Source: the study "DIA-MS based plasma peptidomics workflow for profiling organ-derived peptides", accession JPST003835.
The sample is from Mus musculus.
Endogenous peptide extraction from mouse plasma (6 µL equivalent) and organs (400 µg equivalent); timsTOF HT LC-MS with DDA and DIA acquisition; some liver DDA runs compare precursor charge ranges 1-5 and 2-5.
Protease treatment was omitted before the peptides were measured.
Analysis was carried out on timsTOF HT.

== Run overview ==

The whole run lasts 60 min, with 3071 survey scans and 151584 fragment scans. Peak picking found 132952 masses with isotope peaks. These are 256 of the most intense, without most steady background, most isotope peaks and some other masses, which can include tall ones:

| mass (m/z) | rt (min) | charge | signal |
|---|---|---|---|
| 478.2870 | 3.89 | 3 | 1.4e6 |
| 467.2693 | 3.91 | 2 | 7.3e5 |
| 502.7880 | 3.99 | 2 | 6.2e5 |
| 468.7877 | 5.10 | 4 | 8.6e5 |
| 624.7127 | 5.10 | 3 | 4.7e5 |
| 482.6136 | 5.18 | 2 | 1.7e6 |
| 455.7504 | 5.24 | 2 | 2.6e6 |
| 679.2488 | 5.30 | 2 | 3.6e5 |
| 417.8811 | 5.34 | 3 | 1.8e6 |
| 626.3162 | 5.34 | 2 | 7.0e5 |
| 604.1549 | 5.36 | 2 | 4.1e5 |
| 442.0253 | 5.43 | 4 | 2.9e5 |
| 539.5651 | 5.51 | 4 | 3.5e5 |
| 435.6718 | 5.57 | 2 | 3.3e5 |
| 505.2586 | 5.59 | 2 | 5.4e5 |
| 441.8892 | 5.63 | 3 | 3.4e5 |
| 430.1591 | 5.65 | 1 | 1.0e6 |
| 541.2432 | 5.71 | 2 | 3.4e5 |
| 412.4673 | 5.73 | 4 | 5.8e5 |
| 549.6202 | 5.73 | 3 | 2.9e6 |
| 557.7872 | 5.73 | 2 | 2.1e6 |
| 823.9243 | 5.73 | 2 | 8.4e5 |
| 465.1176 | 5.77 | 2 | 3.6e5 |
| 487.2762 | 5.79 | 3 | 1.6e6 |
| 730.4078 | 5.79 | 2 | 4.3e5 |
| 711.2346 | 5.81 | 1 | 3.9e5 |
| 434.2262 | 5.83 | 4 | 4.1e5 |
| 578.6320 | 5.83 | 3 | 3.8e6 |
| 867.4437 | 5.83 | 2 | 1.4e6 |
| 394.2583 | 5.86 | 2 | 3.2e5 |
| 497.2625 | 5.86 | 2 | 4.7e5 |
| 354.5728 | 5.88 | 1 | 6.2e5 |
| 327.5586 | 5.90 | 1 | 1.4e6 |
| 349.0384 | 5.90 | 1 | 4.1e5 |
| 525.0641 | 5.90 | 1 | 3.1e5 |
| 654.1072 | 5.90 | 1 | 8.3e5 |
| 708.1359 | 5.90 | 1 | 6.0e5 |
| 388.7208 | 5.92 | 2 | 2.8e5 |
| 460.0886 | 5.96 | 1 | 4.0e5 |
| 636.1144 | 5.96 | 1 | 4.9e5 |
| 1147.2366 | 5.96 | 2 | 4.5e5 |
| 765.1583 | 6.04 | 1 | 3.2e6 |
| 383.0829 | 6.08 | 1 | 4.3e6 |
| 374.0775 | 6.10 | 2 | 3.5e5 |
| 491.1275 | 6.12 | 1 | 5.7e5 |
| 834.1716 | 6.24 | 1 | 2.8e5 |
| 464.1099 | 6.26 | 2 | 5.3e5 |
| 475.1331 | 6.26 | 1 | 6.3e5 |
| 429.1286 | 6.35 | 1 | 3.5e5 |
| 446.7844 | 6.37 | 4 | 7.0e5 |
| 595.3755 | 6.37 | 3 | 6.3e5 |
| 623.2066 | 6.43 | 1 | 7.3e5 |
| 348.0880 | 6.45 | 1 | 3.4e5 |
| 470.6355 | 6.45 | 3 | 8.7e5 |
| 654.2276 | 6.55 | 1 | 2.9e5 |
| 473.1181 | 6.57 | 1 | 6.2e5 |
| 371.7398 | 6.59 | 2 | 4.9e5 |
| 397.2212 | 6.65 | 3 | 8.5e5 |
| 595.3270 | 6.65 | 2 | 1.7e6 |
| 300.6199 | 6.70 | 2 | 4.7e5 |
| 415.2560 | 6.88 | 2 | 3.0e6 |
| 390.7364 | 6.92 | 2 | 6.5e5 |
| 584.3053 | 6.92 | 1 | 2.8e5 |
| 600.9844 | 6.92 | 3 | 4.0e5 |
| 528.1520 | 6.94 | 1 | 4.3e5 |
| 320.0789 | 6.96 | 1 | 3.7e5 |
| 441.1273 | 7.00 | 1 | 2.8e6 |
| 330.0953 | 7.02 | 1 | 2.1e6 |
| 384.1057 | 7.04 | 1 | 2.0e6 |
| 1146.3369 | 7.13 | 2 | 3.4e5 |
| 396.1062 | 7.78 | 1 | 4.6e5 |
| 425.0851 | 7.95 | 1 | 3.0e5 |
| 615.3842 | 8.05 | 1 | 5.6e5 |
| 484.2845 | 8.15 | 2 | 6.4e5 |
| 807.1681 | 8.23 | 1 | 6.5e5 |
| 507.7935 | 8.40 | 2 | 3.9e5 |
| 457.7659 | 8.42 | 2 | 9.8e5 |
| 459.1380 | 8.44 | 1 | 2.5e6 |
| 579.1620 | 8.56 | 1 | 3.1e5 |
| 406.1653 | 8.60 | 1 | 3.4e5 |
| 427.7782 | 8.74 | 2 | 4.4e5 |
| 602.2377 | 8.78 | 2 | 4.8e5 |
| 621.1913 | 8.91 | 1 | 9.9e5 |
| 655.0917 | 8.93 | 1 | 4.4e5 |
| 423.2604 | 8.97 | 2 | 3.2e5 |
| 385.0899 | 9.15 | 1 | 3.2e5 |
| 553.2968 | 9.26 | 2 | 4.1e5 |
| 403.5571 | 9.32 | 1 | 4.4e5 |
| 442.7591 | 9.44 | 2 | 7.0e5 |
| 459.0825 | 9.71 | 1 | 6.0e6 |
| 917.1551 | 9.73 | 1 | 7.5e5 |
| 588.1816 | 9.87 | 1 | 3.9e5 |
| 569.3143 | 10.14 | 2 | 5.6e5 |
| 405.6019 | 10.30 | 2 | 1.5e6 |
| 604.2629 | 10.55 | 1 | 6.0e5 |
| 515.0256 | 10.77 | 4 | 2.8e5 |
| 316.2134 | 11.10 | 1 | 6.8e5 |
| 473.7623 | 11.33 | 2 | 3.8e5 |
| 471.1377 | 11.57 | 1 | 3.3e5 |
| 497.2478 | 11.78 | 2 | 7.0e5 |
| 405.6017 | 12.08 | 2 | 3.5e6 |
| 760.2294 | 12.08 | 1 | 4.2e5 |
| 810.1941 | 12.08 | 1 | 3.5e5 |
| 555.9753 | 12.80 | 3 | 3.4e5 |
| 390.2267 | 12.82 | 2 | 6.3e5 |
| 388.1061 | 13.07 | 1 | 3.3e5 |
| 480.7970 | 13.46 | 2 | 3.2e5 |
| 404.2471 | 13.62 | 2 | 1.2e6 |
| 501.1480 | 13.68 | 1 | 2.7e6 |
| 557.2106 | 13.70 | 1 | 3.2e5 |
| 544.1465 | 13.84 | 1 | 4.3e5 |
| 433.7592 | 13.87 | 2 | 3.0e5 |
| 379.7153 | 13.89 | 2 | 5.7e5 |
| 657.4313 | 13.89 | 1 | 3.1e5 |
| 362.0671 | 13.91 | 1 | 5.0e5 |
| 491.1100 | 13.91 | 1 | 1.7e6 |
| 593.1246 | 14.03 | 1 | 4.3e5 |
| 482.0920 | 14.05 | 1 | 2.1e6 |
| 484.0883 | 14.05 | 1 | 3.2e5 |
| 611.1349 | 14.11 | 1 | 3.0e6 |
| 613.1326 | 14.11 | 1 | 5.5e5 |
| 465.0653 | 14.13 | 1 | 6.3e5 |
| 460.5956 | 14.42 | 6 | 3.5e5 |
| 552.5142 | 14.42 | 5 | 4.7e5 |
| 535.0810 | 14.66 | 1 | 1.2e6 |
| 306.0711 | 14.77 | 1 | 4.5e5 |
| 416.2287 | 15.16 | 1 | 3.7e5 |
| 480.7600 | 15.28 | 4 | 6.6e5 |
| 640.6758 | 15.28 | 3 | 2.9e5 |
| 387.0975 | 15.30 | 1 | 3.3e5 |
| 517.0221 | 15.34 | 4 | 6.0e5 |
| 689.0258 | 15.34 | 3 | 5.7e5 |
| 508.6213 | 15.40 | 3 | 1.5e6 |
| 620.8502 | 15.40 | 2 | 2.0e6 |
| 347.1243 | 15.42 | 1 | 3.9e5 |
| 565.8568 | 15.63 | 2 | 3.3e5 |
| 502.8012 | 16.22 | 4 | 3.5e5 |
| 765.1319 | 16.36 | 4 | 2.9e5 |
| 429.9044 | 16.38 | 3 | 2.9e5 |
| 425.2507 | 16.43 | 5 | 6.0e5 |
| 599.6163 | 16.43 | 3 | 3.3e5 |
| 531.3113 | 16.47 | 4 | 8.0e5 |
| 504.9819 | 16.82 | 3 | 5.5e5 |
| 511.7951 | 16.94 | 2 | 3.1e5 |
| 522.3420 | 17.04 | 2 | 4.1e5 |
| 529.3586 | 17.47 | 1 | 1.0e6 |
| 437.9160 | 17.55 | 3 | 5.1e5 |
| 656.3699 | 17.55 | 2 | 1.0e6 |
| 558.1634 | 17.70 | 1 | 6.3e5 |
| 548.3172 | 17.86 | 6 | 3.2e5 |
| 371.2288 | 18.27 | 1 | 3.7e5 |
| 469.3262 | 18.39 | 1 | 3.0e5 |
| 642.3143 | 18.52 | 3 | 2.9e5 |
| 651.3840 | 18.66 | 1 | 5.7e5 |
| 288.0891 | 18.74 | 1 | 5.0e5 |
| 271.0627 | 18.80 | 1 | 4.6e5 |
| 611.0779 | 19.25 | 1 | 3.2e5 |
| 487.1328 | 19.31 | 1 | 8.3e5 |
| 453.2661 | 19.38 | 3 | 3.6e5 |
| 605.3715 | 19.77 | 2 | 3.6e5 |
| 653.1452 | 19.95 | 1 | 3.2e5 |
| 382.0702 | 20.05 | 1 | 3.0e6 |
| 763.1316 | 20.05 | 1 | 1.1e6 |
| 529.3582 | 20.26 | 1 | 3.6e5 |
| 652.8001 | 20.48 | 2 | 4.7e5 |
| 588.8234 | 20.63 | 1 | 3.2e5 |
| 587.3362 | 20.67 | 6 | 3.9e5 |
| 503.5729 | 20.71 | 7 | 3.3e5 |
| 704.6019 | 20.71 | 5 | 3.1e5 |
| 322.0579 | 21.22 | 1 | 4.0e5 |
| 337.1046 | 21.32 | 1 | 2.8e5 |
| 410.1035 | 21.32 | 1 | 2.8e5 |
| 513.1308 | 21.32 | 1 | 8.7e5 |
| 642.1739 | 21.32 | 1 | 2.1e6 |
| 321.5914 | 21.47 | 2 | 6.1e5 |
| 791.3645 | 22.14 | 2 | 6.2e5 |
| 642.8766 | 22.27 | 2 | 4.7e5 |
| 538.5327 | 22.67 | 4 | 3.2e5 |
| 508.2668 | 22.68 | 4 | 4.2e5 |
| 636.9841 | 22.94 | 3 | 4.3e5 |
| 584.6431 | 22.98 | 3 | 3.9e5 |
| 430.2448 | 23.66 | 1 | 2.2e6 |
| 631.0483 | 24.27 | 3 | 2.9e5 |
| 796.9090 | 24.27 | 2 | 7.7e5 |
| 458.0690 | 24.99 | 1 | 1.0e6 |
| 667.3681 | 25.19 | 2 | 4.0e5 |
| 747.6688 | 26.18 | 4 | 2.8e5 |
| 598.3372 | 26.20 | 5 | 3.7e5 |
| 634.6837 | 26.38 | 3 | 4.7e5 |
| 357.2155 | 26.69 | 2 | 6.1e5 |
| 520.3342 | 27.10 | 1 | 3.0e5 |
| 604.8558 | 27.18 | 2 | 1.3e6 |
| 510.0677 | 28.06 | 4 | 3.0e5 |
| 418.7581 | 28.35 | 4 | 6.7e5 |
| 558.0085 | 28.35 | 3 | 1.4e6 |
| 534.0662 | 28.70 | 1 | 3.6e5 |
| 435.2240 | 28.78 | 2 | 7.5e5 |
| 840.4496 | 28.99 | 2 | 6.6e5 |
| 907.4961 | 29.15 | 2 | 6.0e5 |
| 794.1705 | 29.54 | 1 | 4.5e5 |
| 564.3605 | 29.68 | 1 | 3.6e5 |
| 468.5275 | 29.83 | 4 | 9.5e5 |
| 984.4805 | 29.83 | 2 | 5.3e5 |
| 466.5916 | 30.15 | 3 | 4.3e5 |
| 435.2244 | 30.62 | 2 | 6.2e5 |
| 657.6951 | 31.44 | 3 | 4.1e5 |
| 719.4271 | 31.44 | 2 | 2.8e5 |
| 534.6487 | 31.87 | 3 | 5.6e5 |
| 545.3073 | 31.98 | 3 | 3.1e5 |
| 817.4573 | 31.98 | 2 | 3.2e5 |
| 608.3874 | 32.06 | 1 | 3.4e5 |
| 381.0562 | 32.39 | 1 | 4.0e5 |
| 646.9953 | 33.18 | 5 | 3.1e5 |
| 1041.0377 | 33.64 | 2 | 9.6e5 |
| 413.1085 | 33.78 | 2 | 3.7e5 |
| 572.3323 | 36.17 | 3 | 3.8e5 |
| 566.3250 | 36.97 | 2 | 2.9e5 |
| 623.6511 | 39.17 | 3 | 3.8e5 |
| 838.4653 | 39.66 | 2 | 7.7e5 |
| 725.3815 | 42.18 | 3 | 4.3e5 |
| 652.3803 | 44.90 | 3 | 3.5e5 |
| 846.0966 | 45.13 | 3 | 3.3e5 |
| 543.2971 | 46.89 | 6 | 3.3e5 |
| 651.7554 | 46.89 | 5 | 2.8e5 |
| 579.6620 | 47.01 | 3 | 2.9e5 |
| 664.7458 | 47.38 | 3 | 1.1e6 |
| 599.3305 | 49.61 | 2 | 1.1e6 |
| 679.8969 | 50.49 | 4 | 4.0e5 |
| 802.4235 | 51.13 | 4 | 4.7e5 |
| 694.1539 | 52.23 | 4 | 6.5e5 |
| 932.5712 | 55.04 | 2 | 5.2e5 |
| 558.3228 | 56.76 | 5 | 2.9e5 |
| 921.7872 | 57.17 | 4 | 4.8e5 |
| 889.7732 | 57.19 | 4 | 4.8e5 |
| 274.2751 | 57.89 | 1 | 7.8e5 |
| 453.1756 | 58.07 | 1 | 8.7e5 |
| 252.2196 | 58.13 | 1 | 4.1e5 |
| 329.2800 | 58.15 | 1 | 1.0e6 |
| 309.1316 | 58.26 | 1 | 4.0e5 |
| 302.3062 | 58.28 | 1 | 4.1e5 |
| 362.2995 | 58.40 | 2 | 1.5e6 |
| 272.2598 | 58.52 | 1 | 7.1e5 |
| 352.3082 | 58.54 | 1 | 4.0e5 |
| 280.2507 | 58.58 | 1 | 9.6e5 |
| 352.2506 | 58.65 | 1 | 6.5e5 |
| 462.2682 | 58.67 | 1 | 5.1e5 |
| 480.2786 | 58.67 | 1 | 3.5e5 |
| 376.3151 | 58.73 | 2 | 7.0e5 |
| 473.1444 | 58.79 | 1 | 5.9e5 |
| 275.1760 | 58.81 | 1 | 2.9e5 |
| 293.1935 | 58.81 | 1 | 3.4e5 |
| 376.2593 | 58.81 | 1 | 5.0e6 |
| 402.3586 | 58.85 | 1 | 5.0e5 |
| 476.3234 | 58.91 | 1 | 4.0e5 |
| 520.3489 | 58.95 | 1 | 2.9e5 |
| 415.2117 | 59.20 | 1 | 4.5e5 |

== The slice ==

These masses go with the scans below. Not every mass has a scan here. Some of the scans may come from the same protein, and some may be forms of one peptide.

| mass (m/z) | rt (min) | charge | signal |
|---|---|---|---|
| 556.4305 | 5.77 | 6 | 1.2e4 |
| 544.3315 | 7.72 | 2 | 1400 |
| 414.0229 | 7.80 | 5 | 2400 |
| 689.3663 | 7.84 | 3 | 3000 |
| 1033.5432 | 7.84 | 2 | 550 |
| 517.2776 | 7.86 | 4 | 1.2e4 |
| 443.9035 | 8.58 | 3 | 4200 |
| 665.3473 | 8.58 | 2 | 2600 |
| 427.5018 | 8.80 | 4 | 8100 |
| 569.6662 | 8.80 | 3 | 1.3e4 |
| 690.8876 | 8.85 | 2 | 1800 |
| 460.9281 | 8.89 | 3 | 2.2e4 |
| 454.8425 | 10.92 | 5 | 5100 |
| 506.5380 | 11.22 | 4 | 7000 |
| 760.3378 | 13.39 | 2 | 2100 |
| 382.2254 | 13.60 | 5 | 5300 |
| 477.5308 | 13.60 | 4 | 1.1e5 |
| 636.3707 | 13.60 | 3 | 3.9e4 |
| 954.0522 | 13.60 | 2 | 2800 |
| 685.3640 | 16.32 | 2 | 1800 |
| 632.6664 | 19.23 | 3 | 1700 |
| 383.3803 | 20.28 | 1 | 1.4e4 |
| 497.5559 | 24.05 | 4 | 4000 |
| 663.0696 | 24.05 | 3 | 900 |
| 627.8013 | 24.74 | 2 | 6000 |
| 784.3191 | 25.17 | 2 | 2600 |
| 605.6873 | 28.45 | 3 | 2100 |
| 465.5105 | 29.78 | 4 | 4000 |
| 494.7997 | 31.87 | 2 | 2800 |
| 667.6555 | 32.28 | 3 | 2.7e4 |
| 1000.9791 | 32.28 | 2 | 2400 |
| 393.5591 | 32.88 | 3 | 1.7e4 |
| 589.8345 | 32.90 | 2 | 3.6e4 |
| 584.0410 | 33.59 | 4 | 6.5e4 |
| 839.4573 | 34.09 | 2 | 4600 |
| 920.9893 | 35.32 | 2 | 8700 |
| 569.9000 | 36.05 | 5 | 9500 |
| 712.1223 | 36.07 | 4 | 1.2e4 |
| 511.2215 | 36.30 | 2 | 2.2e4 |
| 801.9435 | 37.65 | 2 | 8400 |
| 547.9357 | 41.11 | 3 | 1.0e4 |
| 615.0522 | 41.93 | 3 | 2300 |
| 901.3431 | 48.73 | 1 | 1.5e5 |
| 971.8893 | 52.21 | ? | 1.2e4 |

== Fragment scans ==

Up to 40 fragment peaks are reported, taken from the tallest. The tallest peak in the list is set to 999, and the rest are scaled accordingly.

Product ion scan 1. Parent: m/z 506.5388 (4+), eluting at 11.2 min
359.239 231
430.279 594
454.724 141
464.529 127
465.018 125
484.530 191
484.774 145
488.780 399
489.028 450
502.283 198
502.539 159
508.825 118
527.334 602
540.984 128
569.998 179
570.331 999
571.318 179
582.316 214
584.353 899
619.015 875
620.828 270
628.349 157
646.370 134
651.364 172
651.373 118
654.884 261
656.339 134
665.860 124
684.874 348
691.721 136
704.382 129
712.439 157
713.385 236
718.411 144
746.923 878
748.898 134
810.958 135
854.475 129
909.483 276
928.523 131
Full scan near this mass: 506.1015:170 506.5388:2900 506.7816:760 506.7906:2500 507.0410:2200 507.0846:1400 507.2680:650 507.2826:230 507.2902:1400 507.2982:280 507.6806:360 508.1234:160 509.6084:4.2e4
Marked peaks: 359.24 y3, 430.28 y4, 527.33 y5, 584.35 y6, 712.44 y7, 718.41 y14++, 746.92 y15++, 810.96 y16++, 540.98 y16+++, 854.48 y17++, 570.00 y17+++, 619.02 y18+++, 651.36 y19+++, 488.78 y19++++, 656.34 b13++, 748.90 b15++, 502.28 parent-NH3++++, 489.03 y19++++ iso1, 502.54 parent-NH3++++ iso1
Ranking:
  APFSKGQPRGGVEKGPAALR 99%
Protein: Arginase-1 (Arg1, Q61176)

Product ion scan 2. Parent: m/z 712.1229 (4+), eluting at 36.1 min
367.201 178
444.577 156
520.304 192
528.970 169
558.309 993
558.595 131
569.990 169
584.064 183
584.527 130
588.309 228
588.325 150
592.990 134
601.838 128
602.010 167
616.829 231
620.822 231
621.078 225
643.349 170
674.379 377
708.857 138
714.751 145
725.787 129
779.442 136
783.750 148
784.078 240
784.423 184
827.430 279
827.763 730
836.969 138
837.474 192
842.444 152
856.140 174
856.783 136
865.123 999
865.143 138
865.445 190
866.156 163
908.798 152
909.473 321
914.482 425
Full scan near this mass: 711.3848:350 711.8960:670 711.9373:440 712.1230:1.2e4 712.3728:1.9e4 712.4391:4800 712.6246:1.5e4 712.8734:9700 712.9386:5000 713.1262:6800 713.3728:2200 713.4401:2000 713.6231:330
Marked peaks: 674.38 b12++, 779.44 b14++, 836.97 b15++, 558.31 b15+++, 783.75 b20+++, 827.43 b21+++, 865.12 b22+++, 784.08 b20+++ iso1, 827.76 b21+++ iso1, 837.47 b15++ iso1
Ranking:
  REKLPVHKSGNTPLDMNQFRMLFS 90%
Protein: Peroxisomal carnitine O-octanoyltransferase (Crot, Q9DC50)

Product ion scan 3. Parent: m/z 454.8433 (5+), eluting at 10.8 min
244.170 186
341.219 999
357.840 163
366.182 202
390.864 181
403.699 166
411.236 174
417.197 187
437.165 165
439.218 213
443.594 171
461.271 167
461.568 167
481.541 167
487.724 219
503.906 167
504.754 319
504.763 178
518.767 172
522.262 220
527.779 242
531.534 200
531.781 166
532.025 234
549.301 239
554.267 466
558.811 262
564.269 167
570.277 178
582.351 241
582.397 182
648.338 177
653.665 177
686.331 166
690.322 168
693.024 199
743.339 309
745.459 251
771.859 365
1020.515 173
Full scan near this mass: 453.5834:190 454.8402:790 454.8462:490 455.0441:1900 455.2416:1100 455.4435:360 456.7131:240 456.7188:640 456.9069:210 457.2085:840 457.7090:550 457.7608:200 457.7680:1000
Marked peaks: 244.17 y2, 341.22 y3, 582.40 y5, 745.46 y6, 549.30 y10-H2O++, 437.17 int(GTDY)
Ranking:
  FGTQREGNHKPGTDYLKPPK 60%
Protein: Arginase-1 (Arg1, Q61176), if the peptide is right

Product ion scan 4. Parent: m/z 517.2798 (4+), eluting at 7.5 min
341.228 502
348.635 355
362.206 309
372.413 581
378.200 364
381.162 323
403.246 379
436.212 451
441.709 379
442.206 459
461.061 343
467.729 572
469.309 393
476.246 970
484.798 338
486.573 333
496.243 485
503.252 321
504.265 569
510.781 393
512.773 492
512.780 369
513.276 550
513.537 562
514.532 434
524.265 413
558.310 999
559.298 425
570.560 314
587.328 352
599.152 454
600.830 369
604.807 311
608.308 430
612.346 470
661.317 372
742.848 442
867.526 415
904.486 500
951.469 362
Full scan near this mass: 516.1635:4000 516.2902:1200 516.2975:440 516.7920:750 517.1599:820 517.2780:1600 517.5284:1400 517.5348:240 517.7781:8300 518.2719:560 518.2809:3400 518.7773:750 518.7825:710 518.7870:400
Marked peaks: 469.31 y4, 558.31 y10++, 951.47 b8, 476.25 b8++, 661.32 b12++, 742.85 b13++, 608.31 b16+++, 467.73 b8-NH3++, 512.77 parent-H2O++++
Ranking:
  TQREGNHKPGTDYLKPPK 90%
Protein: Arginase-1 (Arg1, Q61176)

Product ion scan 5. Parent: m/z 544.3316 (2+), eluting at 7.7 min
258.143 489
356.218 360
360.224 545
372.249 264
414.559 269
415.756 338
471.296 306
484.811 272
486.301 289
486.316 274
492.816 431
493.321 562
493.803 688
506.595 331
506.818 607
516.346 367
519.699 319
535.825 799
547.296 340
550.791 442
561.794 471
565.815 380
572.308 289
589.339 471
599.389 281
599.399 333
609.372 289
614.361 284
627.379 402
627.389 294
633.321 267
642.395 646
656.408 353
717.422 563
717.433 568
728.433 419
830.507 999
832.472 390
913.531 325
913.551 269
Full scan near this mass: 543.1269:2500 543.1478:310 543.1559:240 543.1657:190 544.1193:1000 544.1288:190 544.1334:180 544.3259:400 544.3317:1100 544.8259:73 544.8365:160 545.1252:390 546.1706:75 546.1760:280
Marked peaks: 360.22 y4, 589.34 y6, 717.42 y7, 830.51 y8, 415.76 y8++, 493.80 y10++, 258.14 b3, 627.38 b6, 728.43 b7, 913.55 b9, 506.82 b10++, 572.31 y6-NH3, 609.37 b6-H2O, 599.39 a6, 471.30 int(LKQT), 486.30 int(KQTK)
Ranking:
  TGVLKQTKGVG 99%
Protein: Histone H1.0 (H1-0, P10922)

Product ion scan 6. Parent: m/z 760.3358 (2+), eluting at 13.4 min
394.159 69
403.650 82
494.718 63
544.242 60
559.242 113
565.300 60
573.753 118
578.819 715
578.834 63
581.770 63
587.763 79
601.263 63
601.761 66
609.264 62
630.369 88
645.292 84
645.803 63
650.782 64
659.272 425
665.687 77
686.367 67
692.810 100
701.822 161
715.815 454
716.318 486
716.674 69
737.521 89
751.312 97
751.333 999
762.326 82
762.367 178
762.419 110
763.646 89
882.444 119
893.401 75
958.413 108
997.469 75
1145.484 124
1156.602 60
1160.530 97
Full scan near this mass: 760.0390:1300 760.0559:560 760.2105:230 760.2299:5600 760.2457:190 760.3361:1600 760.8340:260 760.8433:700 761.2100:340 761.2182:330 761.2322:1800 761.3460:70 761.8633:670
Marked peaks: 882.44 y8, 997.47 y9, 1160.53 y10, 645.29 y11++, 893.40 b7, 1145.48 b9, 601.76 b10++, 659.27 b11++, 715.82 b12++, 609.26 y6-H2O, 751.33 parent-H2O++, 394.16 int(TEY), 716.32 b12++ iso1
Ranking:
  ETEYDVRDHGDLA 99%
Protein: Arginase-1 (Arg1, Q61176)

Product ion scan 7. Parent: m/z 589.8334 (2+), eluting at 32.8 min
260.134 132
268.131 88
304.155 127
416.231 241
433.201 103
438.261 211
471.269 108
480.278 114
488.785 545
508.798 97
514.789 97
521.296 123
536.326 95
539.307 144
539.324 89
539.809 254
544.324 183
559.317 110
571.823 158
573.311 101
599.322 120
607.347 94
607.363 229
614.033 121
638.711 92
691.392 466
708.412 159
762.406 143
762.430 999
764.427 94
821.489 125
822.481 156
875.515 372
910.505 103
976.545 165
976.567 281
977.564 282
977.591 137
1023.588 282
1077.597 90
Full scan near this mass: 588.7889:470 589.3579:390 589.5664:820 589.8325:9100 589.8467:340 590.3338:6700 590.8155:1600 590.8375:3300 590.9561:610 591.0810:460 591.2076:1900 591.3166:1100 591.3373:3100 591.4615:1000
Marked peaks: 416.23 y3, 544.32 y4, 691.39 y5, 762.43 y6, 875.52 y7, 438.26 y7++, 976.57 y8, 488.79 y8++, 539.31 y9++, 304.16 b3, 910.51 b8, 1023.59 b9, 536.33 int(FKFL), 977.56 y8 iso1
Ranking:
  TTTLAFKFLH 99%
Protein: Proteasome subunit beta type-5 (Psmb5, O55234)

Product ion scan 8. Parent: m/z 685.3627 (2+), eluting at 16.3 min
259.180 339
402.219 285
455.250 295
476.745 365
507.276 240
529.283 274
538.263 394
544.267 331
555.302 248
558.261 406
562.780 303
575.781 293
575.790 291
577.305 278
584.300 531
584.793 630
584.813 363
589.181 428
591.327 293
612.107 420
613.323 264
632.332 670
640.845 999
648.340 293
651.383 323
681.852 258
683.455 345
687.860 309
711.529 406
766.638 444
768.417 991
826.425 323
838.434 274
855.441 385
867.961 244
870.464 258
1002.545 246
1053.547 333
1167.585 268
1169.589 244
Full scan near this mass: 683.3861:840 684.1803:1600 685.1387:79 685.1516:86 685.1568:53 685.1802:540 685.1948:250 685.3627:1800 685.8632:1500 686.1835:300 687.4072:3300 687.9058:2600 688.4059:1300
Marked peaks: 768.42 b8, 855.44 b9, 476.75 b10++, 1053.55 b11, 1167.59 b12, 584.30 b12++, 640.85 b13++, 538.26 b6-NH3, 575.78 b12-NH3++, 632.33 b13-NH3++
Ranking:
  AGLQNAGRSPTNLA 90%
Protein: Gag-Pol polyprotein (gag-pro-pol, G4V4Z1)

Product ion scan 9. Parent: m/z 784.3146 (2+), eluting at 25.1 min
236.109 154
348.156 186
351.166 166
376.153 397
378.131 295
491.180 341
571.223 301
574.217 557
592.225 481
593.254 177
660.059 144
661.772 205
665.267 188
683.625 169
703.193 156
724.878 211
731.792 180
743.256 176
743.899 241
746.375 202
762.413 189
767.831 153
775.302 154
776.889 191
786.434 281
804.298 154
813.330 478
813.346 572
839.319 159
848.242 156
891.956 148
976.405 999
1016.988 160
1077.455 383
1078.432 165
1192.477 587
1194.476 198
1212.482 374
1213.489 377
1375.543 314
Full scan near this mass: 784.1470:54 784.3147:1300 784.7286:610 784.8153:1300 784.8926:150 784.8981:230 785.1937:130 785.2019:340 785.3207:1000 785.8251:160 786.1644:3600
Marked peaks: 813.33 y7, 976.41 y8, 1077.46 y9, 1192.48 y10, 376.15 b3, 491.18 b4, 592.23 b5, 571.22 b9++, 1212.48 b10, 1375.54 b11, 731.79 b12++, 661.77 y11-NH3++, 574.22 b5-H2O, 1194.48 b10-H2O, 348.16 a3, 775.30 parent-H2O++, 378.13 int(DFD), 1213.49 b10 iso1
Ranking:
  [+42.0106]-ADFDTYDDRAYSS 98%
Protein: Eukaryotic translation initiation factor 4H (Eif4h, Q9WUK2)

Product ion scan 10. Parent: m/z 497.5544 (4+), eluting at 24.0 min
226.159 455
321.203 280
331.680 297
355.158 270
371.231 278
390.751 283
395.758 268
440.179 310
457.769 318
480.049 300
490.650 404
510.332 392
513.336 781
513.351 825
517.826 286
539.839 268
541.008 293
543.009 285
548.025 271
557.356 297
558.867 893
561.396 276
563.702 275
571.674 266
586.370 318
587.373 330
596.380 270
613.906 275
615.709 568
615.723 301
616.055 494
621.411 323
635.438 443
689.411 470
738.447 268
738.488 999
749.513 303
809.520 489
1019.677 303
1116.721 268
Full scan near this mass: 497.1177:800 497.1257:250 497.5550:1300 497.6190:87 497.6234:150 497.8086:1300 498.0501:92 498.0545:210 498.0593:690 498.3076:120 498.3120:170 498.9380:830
Marked peaks: 513.34 y5, 738.49 y7, 809.52 y8, 1019.68 y10, 510.33 y10++, 1116.72 y11, 558.87 y11++, 586.37 y17+++, 355.16 b4-H2O, 371.23 int(ELK)
Ranking:
  [+42.0106]-TSAAELKKPPLAPKPKLVG 90%
Protein: FYVE, RhoGEF and PH domain-containing protein 6 (Fgd6, Q69ZL1)

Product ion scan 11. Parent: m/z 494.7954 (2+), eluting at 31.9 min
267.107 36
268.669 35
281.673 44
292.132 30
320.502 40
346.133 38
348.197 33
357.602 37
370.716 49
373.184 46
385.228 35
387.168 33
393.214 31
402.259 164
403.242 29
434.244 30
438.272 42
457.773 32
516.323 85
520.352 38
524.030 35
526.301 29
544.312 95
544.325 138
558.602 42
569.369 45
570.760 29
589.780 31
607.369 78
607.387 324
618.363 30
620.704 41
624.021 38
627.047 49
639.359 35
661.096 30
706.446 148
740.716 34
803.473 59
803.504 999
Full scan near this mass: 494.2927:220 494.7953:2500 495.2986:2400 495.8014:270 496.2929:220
Marked peaks: 520.35 y4, 607.39 y5, 706.45 y6, 803.50 y7, 402.26 y7++, 457.77 y8-NH3++, 544.31 int(PVSFL)
Ranking:
  GQPVSFLLK 99%
Protein: Arginase-1 (Arg1, Q61176)

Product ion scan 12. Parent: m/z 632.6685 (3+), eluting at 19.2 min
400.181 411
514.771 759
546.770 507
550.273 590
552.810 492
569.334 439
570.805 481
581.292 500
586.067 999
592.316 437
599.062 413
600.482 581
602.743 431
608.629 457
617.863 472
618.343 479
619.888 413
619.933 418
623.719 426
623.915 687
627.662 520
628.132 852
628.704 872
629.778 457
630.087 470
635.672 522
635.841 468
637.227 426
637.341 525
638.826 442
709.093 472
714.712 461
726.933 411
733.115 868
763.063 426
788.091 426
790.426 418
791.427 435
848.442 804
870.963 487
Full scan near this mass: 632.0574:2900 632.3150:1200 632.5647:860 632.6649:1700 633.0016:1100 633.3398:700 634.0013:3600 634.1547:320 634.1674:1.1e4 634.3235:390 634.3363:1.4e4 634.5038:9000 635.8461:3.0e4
Marked peaks: 848.44 y15++, 514.77 b9++, 870.96 b16++
Ranking:
  TVDEKILNDVSQAKAQH 60%
Protein: Peroxisomal carnitine O-octanoyltransferase (Crot, Q9DC50), if the peptide is right

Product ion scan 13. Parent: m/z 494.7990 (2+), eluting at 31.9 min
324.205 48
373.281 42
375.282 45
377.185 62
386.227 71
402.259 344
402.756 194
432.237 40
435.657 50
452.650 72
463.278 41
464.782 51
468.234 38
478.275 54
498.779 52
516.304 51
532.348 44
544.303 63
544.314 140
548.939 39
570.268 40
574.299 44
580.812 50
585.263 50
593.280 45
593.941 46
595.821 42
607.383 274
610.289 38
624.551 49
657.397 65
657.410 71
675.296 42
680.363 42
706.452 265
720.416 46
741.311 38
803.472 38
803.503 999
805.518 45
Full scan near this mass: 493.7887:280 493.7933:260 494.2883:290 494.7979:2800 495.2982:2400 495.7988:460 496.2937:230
Same precursor as scan 11 and at about the same time. Recurring here: that scan's y5, y6, y7 and y7++.
Marked peaks: 373.28 y3, 607.38 y5, 706.45 y6, 803.50 y7, 402.26 y7++, 544.31 int(PVSFL), 657.40 int(PVSFLL)
Ranking:
  GQPVSFLLK 99%
Protein: Arginase-1 (Arg1, Q61176)

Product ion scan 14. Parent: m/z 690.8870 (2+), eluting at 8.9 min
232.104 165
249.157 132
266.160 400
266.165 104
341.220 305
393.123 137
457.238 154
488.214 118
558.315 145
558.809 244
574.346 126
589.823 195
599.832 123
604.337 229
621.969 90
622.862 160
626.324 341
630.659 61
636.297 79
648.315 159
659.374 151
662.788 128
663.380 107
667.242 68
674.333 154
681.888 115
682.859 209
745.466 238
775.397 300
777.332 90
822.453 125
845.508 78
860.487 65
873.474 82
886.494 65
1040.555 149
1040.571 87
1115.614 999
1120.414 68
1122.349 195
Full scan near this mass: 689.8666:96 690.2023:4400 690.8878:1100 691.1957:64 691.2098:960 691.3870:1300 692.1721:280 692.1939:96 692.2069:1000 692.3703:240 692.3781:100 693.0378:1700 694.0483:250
Marked peaks: 341.22 y3, 745.47 y6, 860.49 y7, 1115.61 y10, 558.32 y10++, 266.16 b2, 1040.56 b9, 681.89 parent-H2O++
Ranking:
  HKPGTDYLKPPK 90%
Protein: Arginase-1 (Arg1, Q61176)

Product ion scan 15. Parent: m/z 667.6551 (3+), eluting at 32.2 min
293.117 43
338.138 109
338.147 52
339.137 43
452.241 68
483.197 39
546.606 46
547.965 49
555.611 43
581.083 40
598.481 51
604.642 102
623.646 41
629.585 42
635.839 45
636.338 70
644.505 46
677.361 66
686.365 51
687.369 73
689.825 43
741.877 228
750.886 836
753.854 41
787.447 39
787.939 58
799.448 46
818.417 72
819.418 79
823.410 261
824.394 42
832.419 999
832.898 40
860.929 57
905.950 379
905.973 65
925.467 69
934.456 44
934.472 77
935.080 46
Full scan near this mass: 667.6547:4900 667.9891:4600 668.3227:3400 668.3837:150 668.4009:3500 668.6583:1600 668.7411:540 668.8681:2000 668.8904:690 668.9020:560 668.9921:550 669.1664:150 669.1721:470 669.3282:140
Marked peaks: 338.14 y3, 635.84 b10++, 686.37 b11++, 750.89 b12++, 832.42 b13++, 905.95 b14++, 934.46 b15++, 483.20 y4-H2O, 677.36 b11-H2O++, 741.88 b12-H2O++, 823.41 b13-H2O++, 925.47 b15-H2O++, 636.34 b10++ iso1
Ranking:
  QFRKTHPDIFTEYFGD 90%
Protein: DEP domain-containing protein 7 (Depdc7, Q91WS7)

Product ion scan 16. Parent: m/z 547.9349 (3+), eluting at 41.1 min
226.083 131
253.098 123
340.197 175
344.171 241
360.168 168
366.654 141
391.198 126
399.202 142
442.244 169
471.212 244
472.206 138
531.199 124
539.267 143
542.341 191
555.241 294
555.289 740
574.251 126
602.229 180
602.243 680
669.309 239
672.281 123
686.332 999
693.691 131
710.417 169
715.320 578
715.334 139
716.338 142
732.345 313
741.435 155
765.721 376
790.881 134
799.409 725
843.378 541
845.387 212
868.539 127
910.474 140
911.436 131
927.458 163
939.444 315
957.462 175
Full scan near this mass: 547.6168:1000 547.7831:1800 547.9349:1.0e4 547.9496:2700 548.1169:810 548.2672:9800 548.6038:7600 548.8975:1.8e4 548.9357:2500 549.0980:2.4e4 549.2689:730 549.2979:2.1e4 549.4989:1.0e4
Marked peaks: 340.20 y3, 555.29 y5, 686.33 y6, 799.41 y7, 927.46 y8, 602.24 b5, 715.32 b6, 843.38 b7, 669.31 y6-NH3, 391.20 y7-H2O++, 939.44 b8-NH3, 531.20 int(FHDM)
Ranking:
  AFHDMIQLMNTAHL 90%
Protein: Peroxisomal carnitine O-octanoyltransferase (Crot, Q9DC50)

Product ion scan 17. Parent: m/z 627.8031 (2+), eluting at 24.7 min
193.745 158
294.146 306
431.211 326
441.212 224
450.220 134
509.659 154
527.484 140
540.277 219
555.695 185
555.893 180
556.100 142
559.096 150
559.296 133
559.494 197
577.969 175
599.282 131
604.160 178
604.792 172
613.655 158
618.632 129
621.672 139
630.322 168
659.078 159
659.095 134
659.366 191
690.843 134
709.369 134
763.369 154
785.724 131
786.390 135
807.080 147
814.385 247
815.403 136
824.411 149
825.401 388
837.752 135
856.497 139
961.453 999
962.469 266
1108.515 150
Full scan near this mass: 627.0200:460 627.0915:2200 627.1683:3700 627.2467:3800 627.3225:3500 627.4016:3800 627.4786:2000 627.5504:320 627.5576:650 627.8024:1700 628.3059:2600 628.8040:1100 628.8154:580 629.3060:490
Marked peaks: 294.15 y2, 441.21 y3, 599.28 y5, 431.21 b4, 814.39 b8, 961.45 b9, 1108.52 b10, 786.39 a8
Ranking:
  GKMNPQSAFFQ 90%

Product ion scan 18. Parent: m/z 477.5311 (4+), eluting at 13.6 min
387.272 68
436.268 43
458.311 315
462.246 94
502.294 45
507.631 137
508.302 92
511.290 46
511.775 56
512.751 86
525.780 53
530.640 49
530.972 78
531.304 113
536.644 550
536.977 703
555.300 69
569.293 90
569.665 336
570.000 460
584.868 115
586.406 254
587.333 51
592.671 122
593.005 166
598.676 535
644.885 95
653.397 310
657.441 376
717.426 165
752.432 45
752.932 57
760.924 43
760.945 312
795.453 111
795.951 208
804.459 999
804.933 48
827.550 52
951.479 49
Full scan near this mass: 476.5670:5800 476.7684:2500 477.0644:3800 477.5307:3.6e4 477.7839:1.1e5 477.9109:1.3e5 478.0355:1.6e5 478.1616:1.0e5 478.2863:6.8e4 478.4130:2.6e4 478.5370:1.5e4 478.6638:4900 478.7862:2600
Marked peaks: 387.27 y3, 458.31 y4, 586.41 y5, 657.44 y6, 827.55 y8, 584.87 y11++, 653.40 y12++, 717.43 y13++, 760.95 y14++, 507.63 y14+++, 804.46 y15++, 536.64 y15+++, 569.67 y16+++, 598.68 y17+++, 569.29 b11++, 760.92 b15++, 644.89 y12-NH3++, 752.43 y14-NH3++, 795.45 y15-H2O++, 795.95 y15-NH3++, 536.98 y15+++ iso1, 570.00 y16+++ iso1, 752.93 y14-NH3++ iso1
Ranking:
  LSVSSQHRGQGIAKALVR 99%
Protein: N-acetyltransferase family 8 member 2 (Nat8f2, Q8CHQ9) (or a close relative)

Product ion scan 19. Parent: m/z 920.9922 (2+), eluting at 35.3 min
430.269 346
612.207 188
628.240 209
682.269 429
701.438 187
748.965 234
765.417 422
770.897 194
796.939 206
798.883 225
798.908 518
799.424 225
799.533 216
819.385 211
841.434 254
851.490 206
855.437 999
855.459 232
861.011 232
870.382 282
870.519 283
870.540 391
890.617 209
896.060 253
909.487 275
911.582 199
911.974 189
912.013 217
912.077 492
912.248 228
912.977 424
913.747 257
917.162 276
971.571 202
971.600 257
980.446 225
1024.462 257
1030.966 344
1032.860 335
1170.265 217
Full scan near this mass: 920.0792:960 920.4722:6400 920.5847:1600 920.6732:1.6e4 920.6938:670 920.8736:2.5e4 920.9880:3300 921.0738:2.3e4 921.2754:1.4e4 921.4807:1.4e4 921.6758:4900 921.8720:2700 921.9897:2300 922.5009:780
Marked peaks: 430.27 y5, 870.54 y10, 971.60 y11, 870.38 b9, 798.91 b18++, 855.44 b19++, 682.27 b7-H2O, 1024.46 b11-H2O, 911.97 parent-H2O++
Ranking:
  YSTSSSSGLTAGKIAGAGLL 90%
Protein: MICOS complex subunit Mic60 (Immt, Q8CAQ8)

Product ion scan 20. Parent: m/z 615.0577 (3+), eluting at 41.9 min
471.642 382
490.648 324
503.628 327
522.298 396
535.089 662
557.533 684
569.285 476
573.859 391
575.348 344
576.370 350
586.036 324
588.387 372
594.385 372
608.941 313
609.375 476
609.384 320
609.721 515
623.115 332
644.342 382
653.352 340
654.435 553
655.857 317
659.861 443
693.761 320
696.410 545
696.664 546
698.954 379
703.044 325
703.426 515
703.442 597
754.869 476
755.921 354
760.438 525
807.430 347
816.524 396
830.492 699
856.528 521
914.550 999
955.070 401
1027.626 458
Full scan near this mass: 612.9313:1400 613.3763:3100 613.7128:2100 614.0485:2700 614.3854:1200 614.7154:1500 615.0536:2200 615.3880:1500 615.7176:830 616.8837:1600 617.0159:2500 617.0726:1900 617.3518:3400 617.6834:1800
Marked peaks: 575.35 y5, 703.44 y6, 816.52 y7, 654.44 b6, 914.55 b8, 1027.63 b9, 698.95 b12++, 856.53 b15++, 609.38 parent-NH3+++
Ranking:
  ALLRVTPYILKKLDSI 90%
Protein: Mitochondrial import receptor subunit TOM5 homolog (Tomm5, B1AXP6)

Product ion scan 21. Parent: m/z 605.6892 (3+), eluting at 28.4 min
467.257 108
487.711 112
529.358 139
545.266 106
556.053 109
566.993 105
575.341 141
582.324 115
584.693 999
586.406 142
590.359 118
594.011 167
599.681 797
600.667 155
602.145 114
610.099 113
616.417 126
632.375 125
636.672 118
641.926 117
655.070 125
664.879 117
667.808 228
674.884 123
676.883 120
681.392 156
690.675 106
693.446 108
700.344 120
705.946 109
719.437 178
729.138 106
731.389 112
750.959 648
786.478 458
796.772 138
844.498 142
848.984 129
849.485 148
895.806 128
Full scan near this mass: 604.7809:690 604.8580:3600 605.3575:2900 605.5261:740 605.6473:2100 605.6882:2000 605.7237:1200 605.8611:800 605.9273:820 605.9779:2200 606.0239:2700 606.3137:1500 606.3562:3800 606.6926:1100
Marked peaks: 616.42 y5, 529.36 y9++, 693.45 y12++, 750.96 y13++, 786.48 y14++, 599.68 parent-H2O+++
Ranking:
  ENADSQIKLSIKRLVT 90%
Protein: Histone H1.0 (H1-0, P10922)

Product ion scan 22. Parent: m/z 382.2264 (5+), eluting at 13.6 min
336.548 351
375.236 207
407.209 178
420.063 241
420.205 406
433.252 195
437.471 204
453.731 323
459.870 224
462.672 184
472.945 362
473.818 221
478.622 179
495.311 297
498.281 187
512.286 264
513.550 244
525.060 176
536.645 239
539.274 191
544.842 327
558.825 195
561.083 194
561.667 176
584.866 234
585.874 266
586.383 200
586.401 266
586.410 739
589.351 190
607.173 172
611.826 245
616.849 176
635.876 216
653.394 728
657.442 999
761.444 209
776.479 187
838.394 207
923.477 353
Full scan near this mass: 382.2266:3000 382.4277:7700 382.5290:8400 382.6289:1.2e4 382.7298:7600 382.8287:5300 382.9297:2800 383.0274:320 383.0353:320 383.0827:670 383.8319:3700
The same neutral mass as scan 18, at another charge and at about the same time. Shared peaks include that scan's y5, y6, y11++, y12++ and y15+++.
Marked peaks: 586.40 y5, 657.44 y6, 584.87 y11++, 653.39 y12++, 478.62 y13+++, 536.65 y15+++
Ranking:
  LSVSSQHRGQGIAKALVR 90%
Protein: N-acetyltransferase family 8 member 2 (Nat8f2, Q8CHQ9) (or a close relative)

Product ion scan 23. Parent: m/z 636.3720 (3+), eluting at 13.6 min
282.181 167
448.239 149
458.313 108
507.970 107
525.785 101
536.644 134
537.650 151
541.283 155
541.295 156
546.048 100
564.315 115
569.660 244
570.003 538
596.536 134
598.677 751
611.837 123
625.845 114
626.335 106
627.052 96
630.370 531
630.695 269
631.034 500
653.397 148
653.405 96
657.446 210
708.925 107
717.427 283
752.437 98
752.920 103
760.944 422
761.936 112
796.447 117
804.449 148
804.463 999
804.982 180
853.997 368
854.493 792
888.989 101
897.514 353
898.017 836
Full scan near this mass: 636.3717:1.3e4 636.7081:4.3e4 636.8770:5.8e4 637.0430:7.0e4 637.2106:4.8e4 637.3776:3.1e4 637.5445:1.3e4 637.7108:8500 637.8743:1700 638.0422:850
The same neutral mass as scan 18, in a different charge state and at about the same time. The peaks in common include scan 18's y4, y6, y12++, y13++, y14++, y15++, y15+++ and y17+++.
Marked peaks: 458.31 y4, 657.45 y6, 653.40 y12++, 717.43 y13++, 760.94 y14++, 804.46 y15++, 536.64 y15+++, 854.00 y16++, 897.51 y17++, 598.68 y17+++, 448.24 b8++, 625.85 b12++, 708.93 y13-NH3++, 752.44 y14-NH3++, 888.99 y17-NH3++, 282.18 b3-H2O, 630.37 parent-H2O+++, 630.70 parent-NH3+++, 631.03 parent-NH3+++ iso1
Ranking:
  LSVSSQHRGQGIAKALVR 99%
Protein: N-acetyltransferase family 8 member 2 (Nat8f2, Q8CHQ9) (or a close relative)

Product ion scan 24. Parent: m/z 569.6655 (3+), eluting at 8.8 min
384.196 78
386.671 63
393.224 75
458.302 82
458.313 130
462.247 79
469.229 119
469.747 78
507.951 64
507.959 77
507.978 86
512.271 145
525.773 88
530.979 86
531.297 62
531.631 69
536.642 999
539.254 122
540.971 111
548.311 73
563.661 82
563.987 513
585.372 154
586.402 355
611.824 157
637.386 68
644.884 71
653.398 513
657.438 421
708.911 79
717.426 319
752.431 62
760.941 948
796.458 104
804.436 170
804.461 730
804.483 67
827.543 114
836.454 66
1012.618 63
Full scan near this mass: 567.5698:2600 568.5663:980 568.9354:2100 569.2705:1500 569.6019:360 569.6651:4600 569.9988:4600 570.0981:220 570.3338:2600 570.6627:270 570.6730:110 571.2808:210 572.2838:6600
Compared with scan 23, the neutral mass is about 200.12 Da lighter. Recurring here: scan 23's y4, y6, y12++, y13++, y14++, y15++ and y15+++. Moved by the same mass, divided by the ion's charge: that scan's b12++ to 525.77 (b10++ here).
Marked peaks: 458.31 y4, 586.40 y5, 657.44 y6, 827.54 y8, 1012.62 y10, 653.40 y12++, 717.43 y13++, 760.94 y14++, 804.46 y15++, 536.64 y15+++, 539.25 b5, 469.23 b9++, 525.77 b10++, 644.88 y12-NH3++, 708.91 y13-NH3++, 752.43 y14-NH3++, 563.66 parent-H2O+++, 563.99 parent-NH3+++
Ranking:
  VSSQHRGQGIAKALVR 99%
Protein: N-acetyltransferase family 8 member 2 (Nat8f2, Q8CHQ9) (or a close relative)

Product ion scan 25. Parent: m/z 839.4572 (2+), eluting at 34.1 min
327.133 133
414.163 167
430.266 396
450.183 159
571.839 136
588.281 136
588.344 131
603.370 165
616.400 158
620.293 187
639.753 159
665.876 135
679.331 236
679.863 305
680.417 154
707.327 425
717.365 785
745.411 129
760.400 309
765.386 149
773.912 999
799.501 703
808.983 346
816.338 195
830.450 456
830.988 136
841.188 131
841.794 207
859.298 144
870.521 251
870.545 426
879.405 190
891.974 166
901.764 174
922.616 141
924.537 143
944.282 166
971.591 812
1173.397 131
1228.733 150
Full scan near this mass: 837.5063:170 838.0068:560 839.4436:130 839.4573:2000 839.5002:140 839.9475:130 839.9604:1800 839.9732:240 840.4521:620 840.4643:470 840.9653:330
Compared with scan 19, the neutral mass is about 163.07 Da lighter. Recurring here: that scan's y5, y10 and y11. Shifted by that mass, divided by the ion's charge: that scan's b9 to 707.33 (b8 here), b18++ to 717.37 (b17++ here), b19++ to 773.91 (b18++ here).
Marked peaks: 430.27 y5, 799.50 y9, 870.55 y10, 971.59 y11, 1228.73 y14, 745.41 y17++, 450.18 b5, 707.33 b8, 879.41 b10, 717.37 b17++, 773.91 b18++, 765.39 b18-NH3++, 679.33 a8, 830.45 parent-H2O++
Ranking:
  STSSSSGLTAGKIAGAGLL 90%
Protein: MICOS complex subunit Mic60 (Immt, Q8CAQ8)

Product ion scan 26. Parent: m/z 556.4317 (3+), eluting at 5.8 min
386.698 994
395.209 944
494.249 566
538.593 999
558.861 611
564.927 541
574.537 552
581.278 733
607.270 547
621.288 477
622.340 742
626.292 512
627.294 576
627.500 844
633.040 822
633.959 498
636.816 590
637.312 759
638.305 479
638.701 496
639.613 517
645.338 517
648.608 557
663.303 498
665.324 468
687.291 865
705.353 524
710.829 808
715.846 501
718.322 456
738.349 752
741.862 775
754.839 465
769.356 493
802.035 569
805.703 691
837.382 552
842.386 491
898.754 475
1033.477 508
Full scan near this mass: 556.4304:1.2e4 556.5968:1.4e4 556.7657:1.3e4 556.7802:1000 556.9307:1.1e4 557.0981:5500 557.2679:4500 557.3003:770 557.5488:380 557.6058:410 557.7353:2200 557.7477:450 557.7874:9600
Marked peaks: none
Ranking: no confident match

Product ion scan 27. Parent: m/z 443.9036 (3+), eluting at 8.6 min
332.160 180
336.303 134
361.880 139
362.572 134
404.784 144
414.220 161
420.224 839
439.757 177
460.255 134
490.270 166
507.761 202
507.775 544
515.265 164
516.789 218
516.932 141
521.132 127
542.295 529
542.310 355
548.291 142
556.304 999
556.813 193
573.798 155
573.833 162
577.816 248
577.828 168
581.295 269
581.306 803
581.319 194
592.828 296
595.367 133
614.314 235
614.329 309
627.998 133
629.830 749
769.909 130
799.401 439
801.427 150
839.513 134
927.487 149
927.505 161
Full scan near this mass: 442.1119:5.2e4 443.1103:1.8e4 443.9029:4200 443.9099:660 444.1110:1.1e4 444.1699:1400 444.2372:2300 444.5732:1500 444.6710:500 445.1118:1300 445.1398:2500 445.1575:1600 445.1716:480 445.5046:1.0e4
Marked peaks: 614.33 y6, 799.40 y8, 927.51 y9, 507.78 y10++, 581.31 y11++, 629.83 y12++, 420.22 y12+++, 542.30 b11++, 332.16 int(PFS), 460.26 int(PFSK)
Ranking:
  APFSKGQPRGGVE 99%
Protein: Arginase-1 (Arg1, Q61176)

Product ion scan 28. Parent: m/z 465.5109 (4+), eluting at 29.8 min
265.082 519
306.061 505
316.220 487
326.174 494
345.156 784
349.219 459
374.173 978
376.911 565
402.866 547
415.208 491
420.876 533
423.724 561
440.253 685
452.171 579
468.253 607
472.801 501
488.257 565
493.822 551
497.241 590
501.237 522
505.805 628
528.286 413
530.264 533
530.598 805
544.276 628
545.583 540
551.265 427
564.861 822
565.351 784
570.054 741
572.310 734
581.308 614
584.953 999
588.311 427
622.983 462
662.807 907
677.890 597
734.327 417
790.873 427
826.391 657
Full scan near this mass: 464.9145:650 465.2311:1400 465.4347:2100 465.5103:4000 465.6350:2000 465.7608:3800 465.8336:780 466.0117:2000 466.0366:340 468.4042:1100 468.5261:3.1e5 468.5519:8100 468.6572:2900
Marked peaks: 472.80 y8++, 564.86 y10++, 376.91 y10+++, 374.17 b3, 677.89 y12-H2O++
Ranking:
  PEFLEDPSVLTKDKLK 60%
Protein: Lamina-associated polypeptide 2, isoforms alpha/zeta (Tmpo, Q61033), if the peptide is right

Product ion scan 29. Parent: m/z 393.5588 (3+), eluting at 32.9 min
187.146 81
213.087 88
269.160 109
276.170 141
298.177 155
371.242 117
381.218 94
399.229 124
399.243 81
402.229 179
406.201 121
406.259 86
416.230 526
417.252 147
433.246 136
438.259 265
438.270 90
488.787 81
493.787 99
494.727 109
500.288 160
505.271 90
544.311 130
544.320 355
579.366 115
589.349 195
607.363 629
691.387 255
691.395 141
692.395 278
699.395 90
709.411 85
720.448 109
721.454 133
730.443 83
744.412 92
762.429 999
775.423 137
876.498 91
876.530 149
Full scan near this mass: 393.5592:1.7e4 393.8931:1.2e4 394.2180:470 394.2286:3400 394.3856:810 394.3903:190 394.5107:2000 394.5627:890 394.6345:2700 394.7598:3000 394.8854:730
Same neutral mass as scan 7, at another charge and at about the same time. Recurring here: that scan's y3, y4, y5, y6, y7++ and y8++.
Marked peaks: 269.16 y2, 416.23 y3, 544.32 y4, 691.40 y5, 762.43 y6, 438.26 y7++, 488.79 y8++, 399.23 b4-H2O, 433.25 int(TLAF)
Ranking:
  TTTLAFKFLH 99%
Protein: Proteasome subunit beta type-5 (Psmb5, O55234)

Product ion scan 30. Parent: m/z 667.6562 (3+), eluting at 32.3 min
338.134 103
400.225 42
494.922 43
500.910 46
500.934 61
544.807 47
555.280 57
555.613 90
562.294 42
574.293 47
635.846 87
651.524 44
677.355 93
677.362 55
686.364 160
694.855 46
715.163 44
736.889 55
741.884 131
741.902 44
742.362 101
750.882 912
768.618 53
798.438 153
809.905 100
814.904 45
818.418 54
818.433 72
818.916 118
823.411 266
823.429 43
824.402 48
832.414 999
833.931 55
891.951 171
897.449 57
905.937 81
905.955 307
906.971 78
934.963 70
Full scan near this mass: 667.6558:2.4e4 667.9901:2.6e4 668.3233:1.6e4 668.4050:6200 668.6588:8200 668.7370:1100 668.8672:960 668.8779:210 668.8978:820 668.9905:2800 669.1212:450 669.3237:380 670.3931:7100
The same precursor as scan 15 and at about the same time. Recurring here: scan 15's b10++, b11++, b12++, b13++, b14++ and y3.
Marked peaks: 338.13 y3, 798.44 b6, 562.29 b9++, 635.85 b10++, 686.36 b11++, 750.88 b12++, 832.41 b13++, 905.96 b14++, 677.36 b11-H2O++, 741.88 b12-H2O++, 742.36 b12-NH3++, 823.41 b13-H2O++, 897.45 b14-NH3++
Ranking:
  QFRKTHPDIFTEYFGD 90%
Protein: DEP domain-containing protein 7 (Depdc7, Q91WS7)

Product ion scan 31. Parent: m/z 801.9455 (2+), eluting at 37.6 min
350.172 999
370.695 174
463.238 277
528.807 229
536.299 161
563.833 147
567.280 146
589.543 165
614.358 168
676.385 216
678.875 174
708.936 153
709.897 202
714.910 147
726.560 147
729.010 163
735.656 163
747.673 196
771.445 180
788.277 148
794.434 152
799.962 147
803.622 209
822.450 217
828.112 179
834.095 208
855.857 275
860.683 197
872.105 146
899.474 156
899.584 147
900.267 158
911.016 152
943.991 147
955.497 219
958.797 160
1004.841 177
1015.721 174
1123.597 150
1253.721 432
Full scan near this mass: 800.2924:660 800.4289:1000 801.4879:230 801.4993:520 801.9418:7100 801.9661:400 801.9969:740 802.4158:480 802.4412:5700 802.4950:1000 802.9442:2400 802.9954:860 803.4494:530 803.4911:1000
Marked peaks: 350.17 y3, 899.47 b8, 1253.72 b12
Ranking:
  [+42.0106]-SSKPKSLEIIGAPFS 60%
Protein: Arginase-1 (Arg1, Q61176), if the peptide is right

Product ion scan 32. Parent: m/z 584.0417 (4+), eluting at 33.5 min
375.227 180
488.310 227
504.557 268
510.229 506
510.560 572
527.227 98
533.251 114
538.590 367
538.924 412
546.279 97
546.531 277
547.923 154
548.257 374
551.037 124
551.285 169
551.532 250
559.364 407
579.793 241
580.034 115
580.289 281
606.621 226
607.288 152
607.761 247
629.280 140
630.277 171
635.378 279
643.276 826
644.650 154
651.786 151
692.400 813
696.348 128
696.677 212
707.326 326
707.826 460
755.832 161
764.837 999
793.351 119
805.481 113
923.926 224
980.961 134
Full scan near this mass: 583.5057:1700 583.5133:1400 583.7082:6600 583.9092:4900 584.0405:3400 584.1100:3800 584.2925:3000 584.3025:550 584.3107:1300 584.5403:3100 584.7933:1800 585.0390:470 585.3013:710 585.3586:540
Marked peaks: none
Ranking: no confident match

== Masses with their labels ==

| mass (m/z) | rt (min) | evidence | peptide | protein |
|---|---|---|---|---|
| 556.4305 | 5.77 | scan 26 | unknown | - |
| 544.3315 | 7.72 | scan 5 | TGVLKQTKGVG | H1-0 |
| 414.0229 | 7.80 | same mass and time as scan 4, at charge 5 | TQREGNHKPGTDYLKPPK | Arg1 |
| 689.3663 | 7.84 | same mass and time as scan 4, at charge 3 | TQREGNHKPGTDYLKPPK | Arg1 |
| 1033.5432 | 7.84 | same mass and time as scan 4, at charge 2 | TQREGNHKPGTDYLKPPK | Arg1 |
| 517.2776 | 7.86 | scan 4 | TQREGNHKPGTDYLKPPK | Arg1 |
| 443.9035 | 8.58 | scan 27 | APFSKGQPRGGVE | Arg1 |
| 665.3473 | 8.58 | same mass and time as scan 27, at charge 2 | APFSKGQPRGGVE | Arg1 |
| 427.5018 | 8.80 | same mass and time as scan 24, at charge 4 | VSSQHRGQGIAKALVR | Nat8f2 (or a close relative) |
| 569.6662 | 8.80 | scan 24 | VSSQHRGQGIAKALVR | Nat8f2 (or a close relative) |
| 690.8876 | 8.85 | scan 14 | HKPGTDYLKPPK | Arg1 |
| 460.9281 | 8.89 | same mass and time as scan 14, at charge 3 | HKPGTDYLKPPK | Arg1 |
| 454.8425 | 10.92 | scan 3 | FGTQREGNHKPGTDYLKPPK (uncertain) | Arg1, if the peptide is right |
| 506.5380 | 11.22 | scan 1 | APFSKGQPRGGVEKGPAALR | Arg1 |
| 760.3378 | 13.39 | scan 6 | ETEYDVRDHGDLA | Arg1 |
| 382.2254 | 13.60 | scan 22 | LSVSSQHRGQGIAKALVR | Nat8f2 (or a close relative) |
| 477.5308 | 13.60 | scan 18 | LSVSSQHRGQGIAKALVR | Nat8f2 (or a close relative) |
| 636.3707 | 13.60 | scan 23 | LSVSSQHRGQGIAKALVR | Nat8f2 (or a close relative) |
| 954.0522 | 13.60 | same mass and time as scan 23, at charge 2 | LSVSSQHRGQGIAKALVR | Nat8f2 (or a close relative) |
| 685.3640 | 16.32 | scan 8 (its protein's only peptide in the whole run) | AGLQNAGRSPTNLA | gag-pro-pol (rests on one peptide) |
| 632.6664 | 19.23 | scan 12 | TVDEKILNDVSQAKAQH (uncertain) | Crot, if the peptide is right |
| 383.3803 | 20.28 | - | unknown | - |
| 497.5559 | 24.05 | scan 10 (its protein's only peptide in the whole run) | [+42.0106]-TSAAELKKPPLAPKPKLVG | Fgd6 (rests on one peptide) |
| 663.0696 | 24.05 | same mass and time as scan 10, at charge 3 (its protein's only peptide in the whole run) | [+42.0106]-TSAAELKKPPLAPKPKLVG | Fgd6 (rests on one peptide) |
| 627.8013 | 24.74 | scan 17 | GKMNPQSAFFQ | - |
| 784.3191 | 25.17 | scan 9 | [+42.0106]-ADFDTYDDRAYSS | Eif4h |
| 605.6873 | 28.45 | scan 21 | ENADSQIKLSIKRLVT | H1-0 |
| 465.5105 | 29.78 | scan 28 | PEFLEDPSVLTKDKLK (uncertain) | Tmpo, if the peptide is right |
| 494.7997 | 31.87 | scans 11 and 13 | GQPVSFLLK | Arg1 |
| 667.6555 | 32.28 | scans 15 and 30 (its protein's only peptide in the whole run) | QFRKTHPDIFTEYFGD | Depdc7 (rests on one peptide) |
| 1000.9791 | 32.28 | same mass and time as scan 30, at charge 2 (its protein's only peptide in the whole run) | QFRKTHPDIFTEYFGD | Depdc7 (rests on one peptide) |
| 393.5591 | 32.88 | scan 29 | TTTLAFKFLH | Psmb5 |
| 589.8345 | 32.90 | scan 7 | TTTLAFKFLH | Psmb5 |
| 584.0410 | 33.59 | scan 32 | unknown | - |
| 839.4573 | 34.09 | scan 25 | STSSSSGLTAGKIAGAGLL | Immt |
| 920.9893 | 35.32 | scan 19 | YSTSSSSGLTAGKIAGAGLL | Immt |
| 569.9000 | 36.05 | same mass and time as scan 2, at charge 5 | REKLPVHKSGNTPLDMNQFRMLFS | Crot |
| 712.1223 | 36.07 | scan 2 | REKLPVHKSGNTPLDMNQFRMLFS | Crot |
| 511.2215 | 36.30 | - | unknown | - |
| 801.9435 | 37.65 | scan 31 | [+42.0106]-SSKPKSLEIIGAPFS (uncertain) | Arg1, if the peptide is right |
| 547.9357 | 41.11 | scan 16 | AFHDMIQLMNTAHL | Crot |
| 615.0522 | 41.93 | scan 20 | ALLRVTPYILKKLDSI | Tomm5 |
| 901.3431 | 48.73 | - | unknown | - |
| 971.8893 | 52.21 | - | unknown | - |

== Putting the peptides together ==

- Scans 1, 4, 6, 11, 13, 14 and 27: 6 peptides of Arginase-1 (Arg1, Q61176). These scans cover residues 13-32, 42-54, 142-150 and 306-323 of its 323 residues. Scans 3 and 31 may belong here too.
- Scans 2 and 16: 2 peptides of Peroxisomal carnitine O-octanoyltransferase (Crot, Q9DC50). These scans cover residues 141-164 and 599-612 of its 612 residues. Scan 12 may belong here too.
- Scans 5 and 21: 2 peptides of Histone H1.0 (H1-0, P10922). These scans cover residues 62-88 of its 194 residues.
- Scans 18, 22, 23 and 24: 2 peptides of N-acetyltransferase family 8 member 2 (Nat8f2, Q8CHQ9). These scans cover residues 141-158 of its 238 residues. Each could also come from a close relative.
- Scans 19 and 25: 2 peptides of MICOS complex subunit Mic60 (Immt, Q8CAQ8). These scans cover residues 33-52 of its 757 residues.